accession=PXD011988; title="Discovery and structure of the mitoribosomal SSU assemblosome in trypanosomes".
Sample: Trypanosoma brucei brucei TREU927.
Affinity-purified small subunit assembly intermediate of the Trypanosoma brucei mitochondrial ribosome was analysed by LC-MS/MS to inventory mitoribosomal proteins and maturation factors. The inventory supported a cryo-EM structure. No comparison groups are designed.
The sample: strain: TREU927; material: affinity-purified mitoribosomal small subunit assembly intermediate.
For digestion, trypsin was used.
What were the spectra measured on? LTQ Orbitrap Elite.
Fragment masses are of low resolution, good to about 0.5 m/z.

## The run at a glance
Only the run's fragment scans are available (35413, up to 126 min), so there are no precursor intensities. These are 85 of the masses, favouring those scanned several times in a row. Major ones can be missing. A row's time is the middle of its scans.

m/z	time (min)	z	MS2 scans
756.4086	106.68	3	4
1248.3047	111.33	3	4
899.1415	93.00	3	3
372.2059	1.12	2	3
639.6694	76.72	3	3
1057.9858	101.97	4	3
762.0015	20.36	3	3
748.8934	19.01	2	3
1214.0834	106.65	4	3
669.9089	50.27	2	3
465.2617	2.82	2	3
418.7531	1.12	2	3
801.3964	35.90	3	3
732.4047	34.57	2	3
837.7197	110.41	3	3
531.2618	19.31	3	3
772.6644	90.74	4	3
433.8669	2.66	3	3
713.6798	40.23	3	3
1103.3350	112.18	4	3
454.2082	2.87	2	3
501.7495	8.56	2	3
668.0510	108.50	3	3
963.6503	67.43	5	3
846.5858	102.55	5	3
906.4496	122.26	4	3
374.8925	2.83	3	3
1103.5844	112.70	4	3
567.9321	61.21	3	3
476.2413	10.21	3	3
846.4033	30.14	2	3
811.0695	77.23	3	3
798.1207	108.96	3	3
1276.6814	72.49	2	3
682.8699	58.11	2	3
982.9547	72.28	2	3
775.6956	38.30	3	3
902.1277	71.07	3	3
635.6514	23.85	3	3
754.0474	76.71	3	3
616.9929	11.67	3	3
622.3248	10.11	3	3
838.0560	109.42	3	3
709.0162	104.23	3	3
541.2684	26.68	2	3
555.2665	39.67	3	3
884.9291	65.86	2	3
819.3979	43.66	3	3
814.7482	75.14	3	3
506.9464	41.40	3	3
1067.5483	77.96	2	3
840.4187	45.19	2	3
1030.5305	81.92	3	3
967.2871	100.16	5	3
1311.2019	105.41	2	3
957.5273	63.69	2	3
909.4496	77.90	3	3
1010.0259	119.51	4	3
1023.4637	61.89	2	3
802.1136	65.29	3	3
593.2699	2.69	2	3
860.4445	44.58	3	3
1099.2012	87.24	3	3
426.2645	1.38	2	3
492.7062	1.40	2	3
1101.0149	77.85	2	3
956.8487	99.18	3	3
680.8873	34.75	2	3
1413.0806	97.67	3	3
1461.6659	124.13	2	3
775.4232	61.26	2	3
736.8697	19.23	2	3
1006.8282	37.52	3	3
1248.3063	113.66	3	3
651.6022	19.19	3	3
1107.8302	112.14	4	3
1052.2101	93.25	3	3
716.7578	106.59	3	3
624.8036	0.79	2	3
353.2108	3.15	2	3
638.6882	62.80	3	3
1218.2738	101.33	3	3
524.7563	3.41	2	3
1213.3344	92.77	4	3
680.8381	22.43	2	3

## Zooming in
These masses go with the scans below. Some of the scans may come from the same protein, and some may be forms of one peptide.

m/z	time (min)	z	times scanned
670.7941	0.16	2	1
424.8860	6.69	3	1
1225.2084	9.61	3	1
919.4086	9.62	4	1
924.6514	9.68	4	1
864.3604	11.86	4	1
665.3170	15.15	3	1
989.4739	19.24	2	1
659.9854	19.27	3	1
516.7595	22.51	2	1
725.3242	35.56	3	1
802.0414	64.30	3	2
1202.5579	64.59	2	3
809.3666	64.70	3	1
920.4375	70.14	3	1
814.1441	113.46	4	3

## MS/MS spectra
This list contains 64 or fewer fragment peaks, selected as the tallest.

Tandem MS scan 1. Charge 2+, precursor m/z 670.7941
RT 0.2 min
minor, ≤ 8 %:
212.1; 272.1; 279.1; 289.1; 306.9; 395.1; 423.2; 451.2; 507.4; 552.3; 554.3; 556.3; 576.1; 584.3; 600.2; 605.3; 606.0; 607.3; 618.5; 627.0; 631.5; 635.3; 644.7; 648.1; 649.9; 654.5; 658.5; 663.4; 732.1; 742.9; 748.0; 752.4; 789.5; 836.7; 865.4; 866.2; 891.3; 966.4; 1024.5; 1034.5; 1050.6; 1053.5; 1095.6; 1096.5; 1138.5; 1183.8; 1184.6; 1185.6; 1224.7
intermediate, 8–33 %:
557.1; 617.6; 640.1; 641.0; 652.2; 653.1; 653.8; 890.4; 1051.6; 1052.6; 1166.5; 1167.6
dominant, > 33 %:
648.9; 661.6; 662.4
Peptide: NNAETQANTAER with a sodium ion in place of a proton (+21.982 Da) (unlocalised)
Posterior probability: 0.90
From: Heat shock 70 kDa protein, mitochondrial, putative (Tb06.4F7.750, Q585X3)
Identified fragments:
* 789.5 = y7
* 890.4 = y8
* 557.1 = y10++
* 451.2 = b4
* 552.3 = b5
* 865.4 = b8
* 966.4 = b9
* 1166.5 = b11
* 1024.5 = y9-NH3
* 1095.6 = y10-NH3
* 212.1 = b2-NH3
* 272.1 = a3
* 423.2 = a4
* 652.2 = a6
* 1138.5 = a11
* 891.3 = y8 iso1

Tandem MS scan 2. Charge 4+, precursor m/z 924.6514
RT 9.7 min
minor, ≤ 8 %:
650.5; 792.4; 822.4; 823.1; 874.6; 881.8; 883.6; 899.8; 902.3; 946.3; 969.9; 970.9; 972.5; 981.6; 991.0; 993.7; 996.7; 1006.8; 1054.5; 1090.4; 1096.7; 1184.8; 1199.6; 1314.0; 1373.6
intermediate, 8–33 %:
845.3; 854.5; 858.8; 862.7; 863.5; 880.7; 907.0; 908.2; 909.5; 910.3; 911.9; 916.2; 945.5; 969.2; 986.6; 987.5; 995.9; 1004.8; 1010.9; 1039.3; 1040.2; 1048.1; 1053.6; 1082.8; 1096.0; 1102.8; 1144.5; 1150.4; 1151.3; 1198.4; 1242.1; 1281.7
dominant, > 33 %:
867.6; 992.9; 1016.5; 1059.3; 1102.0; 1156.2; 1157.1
Peptide: no confident match

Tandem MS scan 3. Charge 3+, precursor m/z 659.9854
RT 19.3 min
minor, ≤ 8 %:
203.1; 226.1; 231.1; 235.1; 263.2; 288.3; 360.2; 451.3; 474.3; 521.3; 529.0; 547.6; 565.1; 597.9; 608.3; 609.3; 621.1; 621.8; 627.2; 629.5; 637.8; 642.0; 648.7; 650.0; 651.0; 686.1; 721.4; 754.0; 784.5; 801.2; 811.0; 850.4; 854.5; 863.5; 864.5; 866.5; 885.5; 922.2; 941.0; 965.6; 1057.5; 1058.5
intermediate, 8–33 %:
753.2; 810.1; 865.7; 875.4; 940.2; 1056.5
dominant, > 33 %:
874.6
Peptide: VMENPNVTKDELSASTDK
Posterior probability: 0.99
From: Heat shock 70 kDa protein, mitochondrial, putative (Tb06.4F7.750, Q585X3)
Identified fragments:
* 608.3 = y6
* 721.4 = y7
* 547.6 = y10++
* 597.9 = y11++
* 753.2 = y14++
* 810.1 = y15++
* 874.6 = y16++
* 940.2 = y17++
* 627.2 = y17+++
* 231.1 = b2
* 629.5 = b11++
* 686.1 = b12++
* 865.7 = y16-H2O++
* 203.1 = a2
* 609.3 = y6 iso1

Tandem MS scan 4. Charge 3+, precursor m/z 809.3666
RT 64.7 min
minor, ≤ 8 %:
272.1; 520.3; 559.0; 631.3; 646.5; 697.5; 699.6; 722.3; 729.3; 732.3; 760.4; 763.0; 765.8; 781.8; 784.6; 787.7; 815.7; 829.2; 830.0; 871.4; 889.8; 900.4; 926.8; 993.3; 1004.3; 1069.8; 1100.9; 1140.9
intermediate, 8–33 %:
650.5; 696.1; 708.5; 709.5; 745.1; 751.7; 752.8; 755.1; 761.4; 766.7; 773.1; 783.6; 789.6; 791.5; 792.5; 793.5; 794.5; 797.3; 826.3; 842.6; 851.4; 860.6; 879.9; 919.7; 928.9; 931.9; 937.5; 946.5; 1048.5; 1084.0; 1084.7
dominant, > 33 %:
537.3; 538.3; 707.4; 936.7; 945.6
Peptide: EMASDNQMMGQFDLVGIPPAPR plus a sodium ion in place of a proton (+21.982 Da), site not determined
Posterior probability: 0.90
From: Heat shock 70 kDa protein, mitochondrial, putative (Tb06.4F7.750, Q585X3)
Identified fragments:
* 272.1 = y2
* 537.3 = y5
* 650.5 = y6
* 707.4 = y7
* 919.7 = y9
* 760.4 = y14++
* 826.3 = y15++
* 1048.5 = y19++
* 1084.0 = y20++
* 860.6 = b15++
* 945.6 = b17++
* 851.4 = b15-H2O++
* 879.9 = b16-H2O++
* 936.7 = b17-H2O++
* 538.3 = y5 iso1
* 708.5 = y7 iso1

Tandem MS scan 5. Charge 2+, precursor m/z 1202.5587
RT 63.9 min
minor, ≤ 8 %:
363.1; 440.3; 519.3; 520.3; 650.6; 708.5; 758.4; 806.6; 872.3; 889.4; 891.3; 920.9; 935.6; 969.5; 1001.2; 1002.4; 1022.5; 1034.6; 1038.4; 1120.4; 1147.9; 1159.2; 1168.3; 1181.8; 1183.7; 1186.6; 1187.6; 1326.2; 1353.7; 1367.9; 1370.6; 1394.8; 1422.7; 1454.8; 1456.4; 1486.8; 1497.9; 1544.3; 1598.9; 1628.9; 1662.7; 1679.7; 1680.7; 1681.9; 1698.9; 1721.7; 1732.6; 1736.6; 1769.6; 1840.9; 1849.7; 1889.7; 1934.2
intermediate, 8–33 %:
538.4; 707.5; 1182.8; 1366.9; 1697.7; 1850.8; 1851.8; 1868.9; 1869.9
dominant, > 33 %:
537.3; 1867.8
Compared with scan 4, the neutral mass is about 21.98 Da lighter. The peaks in common include scan 4's y5, y6 and y7.
Peptide: EMASDNQMMGQFDLVGIPPAPR
Posterior probability: 0.99
From: Heat shock 70 kDa protein, mitochondrial, putative (Tb06.4F7.750, Q585X3)
Identified fragments:
* 440.3 = y4
* 537.3 = y5
* 650.6 = y6
* 707.5 = y7
* 806.6 = y8
* 1034.6 = y10
* 1181.8 = y11
* 1366.9 = y13
* 1497.9 = y14
* 1628.9 = y15
* 1038.4 = b9
* 1370.6 = b12
* 1697.7 = b15
* 1867.8 = b17
* 519.3 = y5-H2O
* 520.3 = y5-NH3
* 758.4 = b7-H2O
* 889.4 = b8-H2O
* 1353.7 = b12-NH3
* 1679.7 = b15-H2O
* 1850.8 = b17-NH3
* 538.4 = y5 iso1
* 708.5 = y7 iso1
* 1367.9 = y13 iso1
* 1698.9 = b15 iso1
* 1851.8 = b17-NH3 iso1
* 1868.9 = b17 iso1

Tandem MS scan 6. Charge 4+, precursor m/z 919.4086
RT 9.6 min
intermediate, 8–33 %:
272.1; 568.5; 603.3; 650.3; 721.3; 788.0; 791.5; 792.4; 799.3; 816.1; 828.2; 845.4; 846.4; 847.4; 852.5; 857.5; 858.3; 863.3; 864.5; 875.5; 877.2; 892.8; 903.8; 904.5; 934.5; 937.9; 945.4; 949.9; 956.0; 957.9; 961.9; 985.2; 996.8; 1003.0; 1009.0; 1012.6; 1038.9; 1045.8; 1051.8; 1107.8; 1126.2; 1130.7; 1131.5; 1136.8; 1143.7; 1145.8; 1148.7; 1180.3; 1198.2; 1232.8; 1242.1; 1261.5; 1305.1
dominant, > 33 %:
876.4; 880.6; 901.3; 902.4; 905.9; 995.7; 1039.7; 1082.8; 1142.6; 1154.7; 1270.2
Peptide: TEYQQAAAANSGSSGSSSTEGQGEQQQQQASGEKKE picked at isotope +1
Posterior probability: 0.85
From: Heat shock 70 kDa protein, mitochondrial, putative (Tb06.4F7.750, Q585X3)
Identified fragments:
* 876.4 = y8
* 788.0 = y14++
* 880.6 = y16++
* 995.7 = y18++
* 1038.9 = y19++
* 1082.8 = y20++
* 1126.2 = y21++
* 1154.7 = y22++
* 1198.2 = y23++
* 828.2 = y24+++
* 1270.2 = y25++
* 847.4 = y25+++
* 937.9 = y28+++
* 1009.0 = y31+++
* 1051.8 = y32+++
* 1148.7 = y34+++
* 650.3 = b5
* 721.3 = b6
* 792.4 = b7
* 863.3 = b8
* 934.5 = b9
* 957.9 = b20++
* 858.3 = y8-H2O
* 845.4 = b8-H2O
* 846.4 = b8-NH3
* 799.3 = y23+++ or b17++

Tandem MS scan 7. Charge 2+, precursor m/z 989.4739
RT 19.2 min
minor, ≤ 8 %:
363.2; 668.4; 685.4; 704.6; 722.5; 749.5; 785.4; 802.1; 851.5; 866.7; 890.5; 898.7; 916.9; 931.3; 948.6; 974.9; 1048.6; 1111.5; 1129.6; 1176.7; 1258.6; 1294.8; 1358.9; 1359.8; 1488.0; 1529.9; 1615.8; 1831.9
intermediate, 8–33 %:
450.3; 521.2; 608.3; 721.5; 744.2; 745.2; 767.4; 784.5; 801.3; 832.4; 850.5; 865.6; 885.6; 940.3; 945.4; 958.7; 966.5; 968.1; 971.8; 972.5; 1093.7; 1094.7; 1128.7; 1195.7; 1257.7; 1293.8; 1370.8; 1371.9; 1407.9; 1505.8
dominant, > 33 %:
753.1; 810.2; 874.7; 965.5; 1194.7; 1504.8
The same neutral mass as scan 3, in a different charge state and at about the same time. The peaks in common include scan 3's y6, y7, y14++, y15++, y16++ and y17++.
Peptide: VMENPNVTKDELSASTDK
Posterior probability: 0.99
From: Heat shock 70 kDa protein, mitochondrial, putative (Tb06.4F7.750, Q585X3)
Identified fragments:
* 363.2 = y3
* 450.3 = y4
* 521.2 = y5
* 608.3 = y6
* 721.5 = y7
* 850.5 = y8
* 965.5 = y9
* 1093.7 = y10
* 1194.7 = y11
* 1293.8 = y12
* 1407.9 = y13
* 1504.8 = y14
* 753.1 = y14++
* 810.2 = y15++
* 874.7 = y16++
* 940.3 = y17++
* 685.4 = b6
* 784.5 = b7
* 885.6 = b8
* 1128.7 = b10
* 1257.7 = b11
* 1370.8 = b12
* 1615.8 = b15
* 1831.9 = b17
* 948.6 = y9-NH3
* 1176.7 = y11-H2O
* 744.2 = y14-H2O++
* 865.6 = y16-H2O++
* 668.4 = b6-NH3
* 767.4 = b7-NH3
* 1111.5 = b10-NH3
* 722.5 = y7 iso1
* 785.4 = b7 iso1
* 851.5 = y8 iso1
* 966.5 = y9 iso1
* 1094.7 = y10 iso1
* 1129.6 = b10 iso1
* 1195.7 = y11 iso1
* 1258.6 = b11 iso1
* 1294.8 = y12 iso1
* 1505.8 = y14 iso1

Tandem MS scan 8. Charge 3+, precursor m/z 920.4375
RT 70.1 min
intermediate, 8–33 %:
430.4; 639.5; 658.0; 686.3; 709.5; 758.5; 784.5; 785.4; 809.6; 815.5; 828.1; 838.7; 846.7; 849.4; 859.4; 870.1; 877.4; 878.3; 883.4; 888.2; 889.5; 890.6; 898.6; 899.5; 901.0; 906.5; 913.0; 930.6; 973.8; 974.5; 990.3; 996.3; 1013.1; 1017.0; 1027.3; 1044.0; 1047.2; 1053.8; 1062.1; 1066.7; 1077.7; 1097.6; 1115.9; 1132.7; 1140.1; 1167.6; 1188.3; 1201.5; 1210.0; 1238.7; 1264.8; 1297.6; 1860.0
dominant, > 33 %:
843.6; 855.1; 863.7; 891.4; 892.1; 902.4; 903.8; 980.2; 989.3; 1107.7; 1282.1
Peptide: none found

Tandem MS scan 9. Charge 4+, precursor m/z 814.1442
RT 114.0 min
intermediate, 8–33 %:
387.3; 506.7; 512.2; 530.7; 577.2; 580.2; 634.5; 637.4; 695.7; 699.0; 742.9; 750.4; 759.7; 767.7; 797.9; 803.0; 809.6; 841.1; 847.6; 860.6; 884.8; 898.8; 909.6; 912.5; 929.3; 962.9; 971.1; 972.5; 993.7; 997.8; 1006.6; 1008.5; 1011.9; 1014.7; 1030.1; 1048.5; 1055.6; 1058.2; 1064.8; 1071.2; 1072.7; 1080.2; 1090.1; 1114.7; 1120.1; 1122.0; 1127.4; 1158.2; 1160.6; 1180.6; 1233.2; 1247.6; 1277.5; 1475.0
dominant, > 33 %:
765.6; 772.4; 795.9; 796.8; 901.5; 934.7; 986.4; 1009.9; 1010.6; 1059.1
Peptide: unassigned

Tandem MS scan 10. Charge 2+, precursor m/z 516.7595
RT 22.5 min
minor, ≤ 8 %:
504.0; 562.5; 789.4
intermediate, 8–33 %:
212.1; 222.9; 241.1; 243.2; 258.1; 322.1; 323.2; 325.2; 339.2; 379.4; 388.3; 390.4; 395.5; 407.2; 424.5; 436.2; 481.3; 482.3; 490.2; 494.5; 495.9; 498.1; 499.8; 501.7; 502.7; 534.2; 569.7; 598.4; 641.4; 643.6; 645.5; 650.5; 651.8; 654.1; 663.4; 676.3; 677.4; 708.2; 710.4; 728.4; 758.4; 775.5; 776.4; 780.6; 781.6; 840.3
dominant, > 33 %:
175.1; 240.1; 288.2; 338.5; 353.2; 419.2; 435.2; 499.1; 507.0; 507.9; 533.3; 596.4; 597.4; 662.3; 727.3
Peptide: EQIENMIR
Posterior probability: 0.95
From: Heat shock 70 kDa protein, mitochondrial, putative (Tb06.4F7.750, Q585X3)
Identified fragments:
* 175.1 = y1
* 288.2 = y2
* 419.2 = y3
* 533.3 = y4
* 662.3 = y5
* 775.5 = y6
* 388.3 = y6++
* 258.1 = b2
* 240.1 = b2-H2O
* 353.2 = b3-H2O
* 482.3 = b4-H2O
* 727.3 = b6-H2O
* 840.3 = b7-H2O
* 507.9 = precursor-H2O++
* 534.2 = y4 iso1
* 663.4 = y5 iso1
* 728.4 = b6-H2O iso1
* 776.4 = y6 iso1

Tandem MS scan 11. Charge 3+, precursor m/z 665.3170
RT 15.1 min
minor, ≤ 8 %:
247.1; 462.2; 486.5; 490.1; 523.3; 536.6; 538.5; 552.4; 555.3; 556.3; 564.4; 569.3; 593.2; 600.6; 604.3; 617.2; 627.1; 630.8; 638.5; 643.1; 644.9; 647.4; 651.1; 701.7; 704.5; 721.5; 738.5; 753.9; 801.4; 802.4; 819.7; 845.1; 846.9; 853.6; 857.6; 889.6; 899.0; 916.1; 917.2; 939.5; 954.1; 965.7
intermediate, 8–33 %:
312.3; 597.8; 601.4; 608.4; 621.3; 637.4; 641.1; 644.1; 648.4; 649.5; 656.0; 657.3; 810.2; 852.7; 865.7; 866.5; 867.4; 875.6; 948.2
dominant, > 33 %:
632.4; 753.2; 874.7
Relative to scan 3, the neutral mass is about 15.99 Da heavier. The peaks in common include scan 3's y6, y7, y11++, y14++, y15++ and y16++. Moved by the same mass, divided by the ion's charge: that scan's b2 to 247.1, b11++ to 637.4, y17++ to 948.2, y17+++ to 632.4.
Peptide: VM(ox)ENPNVTKDELSASTDK
Posterior probability: 0.99
From: Heat shock 70 kDa protein, mitochondrial, putative (Tb06.4F7.750, Q585X3)
Identified fragments:
* 608.4 = y6
* 721.5 = y7
* 597.8 = y11++
* 647.4 = y12++
* 753.2 = y14++
* 810.2 = y15++
* 874.7 = y16++
* 948.2 = y17++
* 632.4 = y17+++
* 247.1 = b2
* 490.1 = b4
* 637.4 = b11++

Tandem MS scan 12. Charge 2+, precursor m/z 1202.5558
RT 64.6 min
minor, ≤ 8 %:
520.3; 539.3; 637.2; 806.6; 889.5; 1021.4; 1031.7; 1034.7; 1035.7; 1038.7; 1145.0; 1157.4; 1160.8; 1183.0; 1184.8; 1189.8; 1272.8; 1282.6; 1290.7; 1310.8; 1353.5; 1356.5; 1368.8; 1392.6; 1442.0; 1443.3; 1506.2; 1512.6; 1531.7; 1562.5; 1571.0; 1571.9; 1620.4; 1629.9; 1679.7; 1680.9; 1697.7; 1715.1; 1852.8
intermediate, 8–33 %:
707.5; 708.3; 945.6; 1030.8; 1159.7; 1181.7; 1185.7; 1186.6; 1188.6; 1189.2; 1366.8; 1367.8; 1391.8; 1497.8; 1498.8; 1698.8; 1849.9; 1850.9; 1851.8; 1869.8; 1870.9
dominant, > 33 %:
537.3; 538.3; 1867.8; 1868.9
Same precursor as scan 5. Shared peaks include that scan's b17, y5, y7, y8, y10, y11, y13 and y14.
Peptide: EMASDNQMMGQFDLVGIPPAPR
Posterior probability: 0.90
From: Heat shock 70 kDa protein, mitochondrial, putative (Tb06.4F7.750, Q585X3)
Identified fragments:
* 537.3 = y5
* 707.5 = y7
* 806.6 = y8
* 1034.7 = y10
* 1181.7 = y11
* 1366.8 = y13
* 1497.8 = y14
* 1870.9 = y17
* 1697.7 = b15
* 1867.8 = b17
* 520.3 = y5-NH3
* 1021.4 = b9-NH3
* 1353.5 = b12-NH3
* 1679.7 = b15-H2O
* 1849.9 = b17-H2O
* 1850.9 = b17-NH3
* 538.3 = y5 iso1
* 708.3 = y7 iso1
* 1035.7 = y10 iso1
* 1367.8 = y13 iso1
* 1498.8 = y14 iso1
* 1680.9 = b15-H2O iso1
* 1851.8 = b17-NH3 iso1
* 1868.9 = b17 iso1

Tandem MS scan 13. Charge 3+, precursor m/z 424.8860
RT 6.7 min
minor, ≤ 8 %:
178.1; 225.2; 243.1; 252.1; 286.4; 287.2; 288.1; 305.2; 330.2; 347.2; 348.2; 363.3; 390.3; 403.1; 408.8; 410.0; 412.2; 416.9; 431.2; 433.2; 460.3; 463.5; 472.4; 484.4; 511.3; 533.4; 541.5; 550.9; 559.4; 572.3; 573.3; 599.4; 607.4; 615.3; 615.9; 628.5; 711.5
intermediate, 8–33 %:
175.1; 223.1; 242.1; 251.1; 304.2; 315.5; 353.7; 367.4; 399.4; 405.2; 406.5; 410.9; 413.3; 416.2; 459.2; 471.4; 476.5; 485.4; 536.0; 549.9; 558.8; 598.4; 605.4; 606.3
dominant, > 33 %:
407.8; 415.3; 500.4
Peptide: not identified

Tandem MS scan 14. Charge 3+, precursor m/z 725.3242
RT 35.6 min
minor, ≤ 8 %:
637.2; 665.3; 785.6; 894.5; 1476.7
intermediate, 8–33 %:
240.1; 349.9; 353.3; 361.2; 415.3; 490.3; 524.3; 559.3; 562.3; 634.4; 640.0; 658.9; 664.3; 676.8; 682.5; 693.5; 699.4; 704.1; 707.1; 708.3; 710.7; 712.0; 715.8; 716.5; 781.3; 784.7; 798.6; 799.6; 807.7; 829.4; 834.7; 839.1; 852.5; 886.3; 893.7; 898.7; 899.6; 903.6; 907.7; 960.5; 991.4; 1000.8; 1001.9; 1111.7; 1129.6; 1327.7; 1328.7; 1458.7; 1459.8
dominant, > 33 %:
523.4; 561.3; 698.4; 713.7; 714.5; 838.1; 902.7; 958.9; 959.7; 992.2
Peptide: EQIENMIRDSEMHAEADR
Posterior probability: 0.99
From: Heat shock 70 kDa protein, mitochondrial, putative (Tb06.4F7.750, Q585X3)
Identified fragments:
* 361.2 = y3
* 490.3 = y4
* 561.3 = y5
* 698.4 = y6
* 349.9 = y6++
* 829.4 = y7
* 415.3 = y7++
* 523.4 = y9++
* 658.9 = y11++
* 781.3 = y13++
* 838.1 = y14++
* 559.3 = y14+++
* 902.7 = y15++
* 958.9 = y16++
* 640.0 = y16+++
* 682.5 = y17+++
* 1129.6 = b9
* 1476.7 = b12
* 807.7 = b13++
* 907.7 = b15++
* 1000.8 = b17++
* 240.1 = b2-H2O
* 353.3 = b3-H2O
* 1327.7 = b11-H2O
* 1458.7 = b12-H2O
* 798.6 = b13-H2O++
* 991.4 = b17-H2O++
* 562.3 = y5 iso1
* 699.4 = y6 iso1
* 1328.7 = b11-H2O iso1
* 1459.8 = b12-H2O iso1

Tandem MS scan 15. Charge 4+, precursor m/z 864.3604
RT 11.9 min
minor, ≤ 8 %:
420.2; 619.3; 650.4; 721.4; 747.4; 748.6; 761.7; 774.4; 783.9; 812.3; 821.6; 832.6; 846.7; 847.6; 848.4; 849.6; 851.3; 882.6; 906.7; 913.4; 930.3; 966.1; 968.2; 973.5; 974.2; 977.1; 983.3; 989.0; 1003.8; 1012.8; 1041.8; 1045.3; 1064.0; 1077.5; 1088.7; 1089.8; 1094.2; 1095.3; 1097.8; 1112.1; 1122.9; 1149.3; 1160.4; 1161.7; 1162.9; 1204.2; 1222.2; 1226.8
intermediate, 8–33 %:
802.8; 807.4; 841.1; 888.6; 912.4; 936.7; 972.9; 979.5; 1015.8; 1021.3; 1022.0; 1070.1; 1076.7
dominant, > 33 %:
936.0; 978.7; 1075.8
Peptide: TEYQQAAAANSGSSGSSSTEGQGEQQQQQASGEK with a calcium ion in place of two protons (+37.947 Da) (unlocalised)
Posterior probability: 0.40
From: Heat shock 70 kDa protein, mitochondrial, putative (Tb06.4F7.750, Q585X3), if the peptide is right
Identified fragments:
* 420.2 = y4
* 619.3 = y6
* 747.4 = y7
* 972.9 = y18++
* 1160.4 = y23++
* 1204.2 = y24++
* 650.4 = b5
* 721.4 = b6

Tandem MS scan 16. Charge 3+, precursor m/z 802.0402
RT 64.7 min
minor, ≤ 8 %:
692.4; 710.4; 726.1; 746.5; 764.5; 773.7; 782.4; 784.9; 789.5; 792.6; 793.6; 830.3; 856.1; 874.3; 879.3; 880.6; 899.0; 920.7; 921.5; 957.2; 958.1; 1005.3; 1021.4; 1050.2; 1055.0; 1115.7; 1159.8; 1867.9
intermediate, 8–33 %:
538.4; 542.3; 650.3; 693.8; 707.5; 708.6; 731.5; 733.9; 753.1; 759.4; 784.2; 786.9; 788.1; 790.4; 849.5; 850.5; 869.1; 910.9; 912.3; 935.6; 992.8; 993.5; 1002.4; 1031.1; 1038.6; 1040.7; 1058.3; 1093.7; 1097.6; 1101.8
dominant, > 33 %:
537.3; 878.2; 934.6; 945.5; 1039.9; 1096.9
The same neutral mass as scan 12, in a different charge state and at about the same time. The peaks in common include scan 12's b17, y5 and y7.
Peptide: EMASDNQMMGQFDLVGIPPAPR
Posterior probability: 0.90
From: Heat shock 70 kDa protein, mitochondrial, putative (Tb06.4F7.750, Q585X3)
Identified fragments:
* 537.3 = y5
* 650.3 = y6
* 707.5 = y7
* 993.5 = y18++
* 1038.6 = b9
* 849.5 = b15++
* 878.2 = b16++
* 1867.9 = b17
* 934.6 = b17++
* 1115.7 = b21++
* 789.5 = y8-NH3
* 759.4 = b7-NH3
* 1021.4 = b9-NH3
* 869.1 = b16-H2O++
* 538.4 = y5 iso1
* 708.6 = y7 iso1

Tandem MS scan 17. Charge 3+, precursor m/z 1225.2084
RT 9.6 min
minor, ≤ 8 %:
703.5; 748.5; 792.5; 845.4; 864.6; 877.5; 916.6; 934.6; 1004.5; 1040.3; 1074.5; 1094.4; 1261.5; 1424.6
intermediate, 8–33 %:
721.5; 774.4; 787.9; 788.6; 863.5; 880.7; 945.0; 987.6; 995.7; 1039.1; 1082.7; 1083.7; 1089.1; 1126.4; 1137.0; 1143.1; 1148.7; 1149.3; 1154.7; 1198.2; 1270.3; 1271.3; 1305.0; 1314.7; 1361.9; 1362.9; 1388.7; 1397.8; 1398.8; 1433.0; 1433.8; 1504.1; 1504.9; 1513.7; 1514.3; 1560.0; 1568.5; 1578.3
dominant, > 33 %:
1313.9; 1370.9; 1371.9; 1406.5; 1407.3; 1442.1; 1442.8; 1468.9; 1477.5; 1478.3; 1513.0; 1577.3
Peptide: TEYQQAAAANSGSSGSSSTEGQGEQQQQQASGEKKE
Posterior probability: 0.99
From: Heat shock 70 kDa protein, mitochondrial, putative (Tb06.4F7.750, Q585X3)
Identified fragments:
* 748.5 = y7
* 1004.5 = y9
* 1388.7 = y12
* 787.9 = y14++
* 880.7 = y16++
* 945.0 = y17++
* 995.7 = y18++
* 1039.1 = y19++
* 1082.7 = y20++
* 1126.4 = y21++
* 1154.7 = y22++
* 1198.2 = y23++
* 1270.3 = y25++
* 1313.9 = y26++
* 1370.9 = y27++
* 1406.5 = y28++
* 1442.1 = y29++
* 1477.5 = y30++
* 1513.0 = y31++
* 1094.4 = y33+++
* 1148.7 = y34+++
* 721.5 = b6
* 792.5 = b7
* 863.5 = b8
* 934.6 = b9
* 774.4 = b7-H2O
* 845.4 = b8-H2O
* 916.6 = b9-H2O
* 864.6 = b8 iso1

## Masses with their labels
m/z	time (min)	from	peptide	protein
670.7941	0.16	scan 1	NNAETQANTAER with a sodium ion in place of a proton (+21.982 Da); the site is not settled	Tb06.4F7.750
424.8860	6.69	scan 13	not assigned	-
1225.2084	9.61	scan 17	TEYQQAAAANSGSSGSSSTEGQGEQQQQQASGEKKE	Tb06.4F7.750
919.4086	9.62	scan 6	TEYQQAAAANSGSSGSSSTEGQGEQQQQQASGEKKE picked at isotope +1	Tb06.4F7.750
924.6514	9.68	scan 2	not assigned	-
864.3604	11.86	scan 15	TEYQQAAAANSGSSGSSSTEGQGEQQQQQASGEK plus a calcium ion in place of two protons (+37.947 Da), site not determined (only a guess)	Tb06.4F7.750, if the peptide is right
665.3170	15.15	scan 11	VM(ox)ENPNVTKDELSASTDK	Tb06.4F7.750
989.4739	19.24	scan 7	VMENPNVTKDELSASTDK	Tb06.4F7.750
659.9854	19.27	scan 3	VMENPNVTKDELSASTDK	Tb06.4F7.750
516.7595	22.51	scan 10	EQIENMIR	Tb06.4F7.750
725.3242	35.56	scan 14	EQIENMIRDSEMHAEADR	Tb06.4F7.750
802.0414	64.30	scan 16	EMASDNQMMGQFDLVGIPPAPR	Tb06.4F7.750
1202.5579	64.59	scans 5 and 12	EMASDNQMMGQFDLVGIPPAPR	Tb06.4F7.750
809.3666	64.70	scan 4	EMASDNQMMGQFDLVGIPPAPR and a sodium ion in place of a proton (+21.982 Da), position not fixed by the fragments	Tb06.4F7.750
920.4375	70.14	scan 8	not assigned	-
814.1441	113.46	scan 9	not assigned	-

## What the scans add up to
- Scans 1, 3, 4, 5, 6, 7, 10, 11, 12, 14, 16 and 17: 6 peptides of Heat shock 70 kDa protein, mitochondrial, putative (Tb06.4F7.750, Q585X3). These scans cover residues 466-487, 530-547, 557-568, 594-611 and 622-657 of its 657 residues. Scan 15 may belong here too.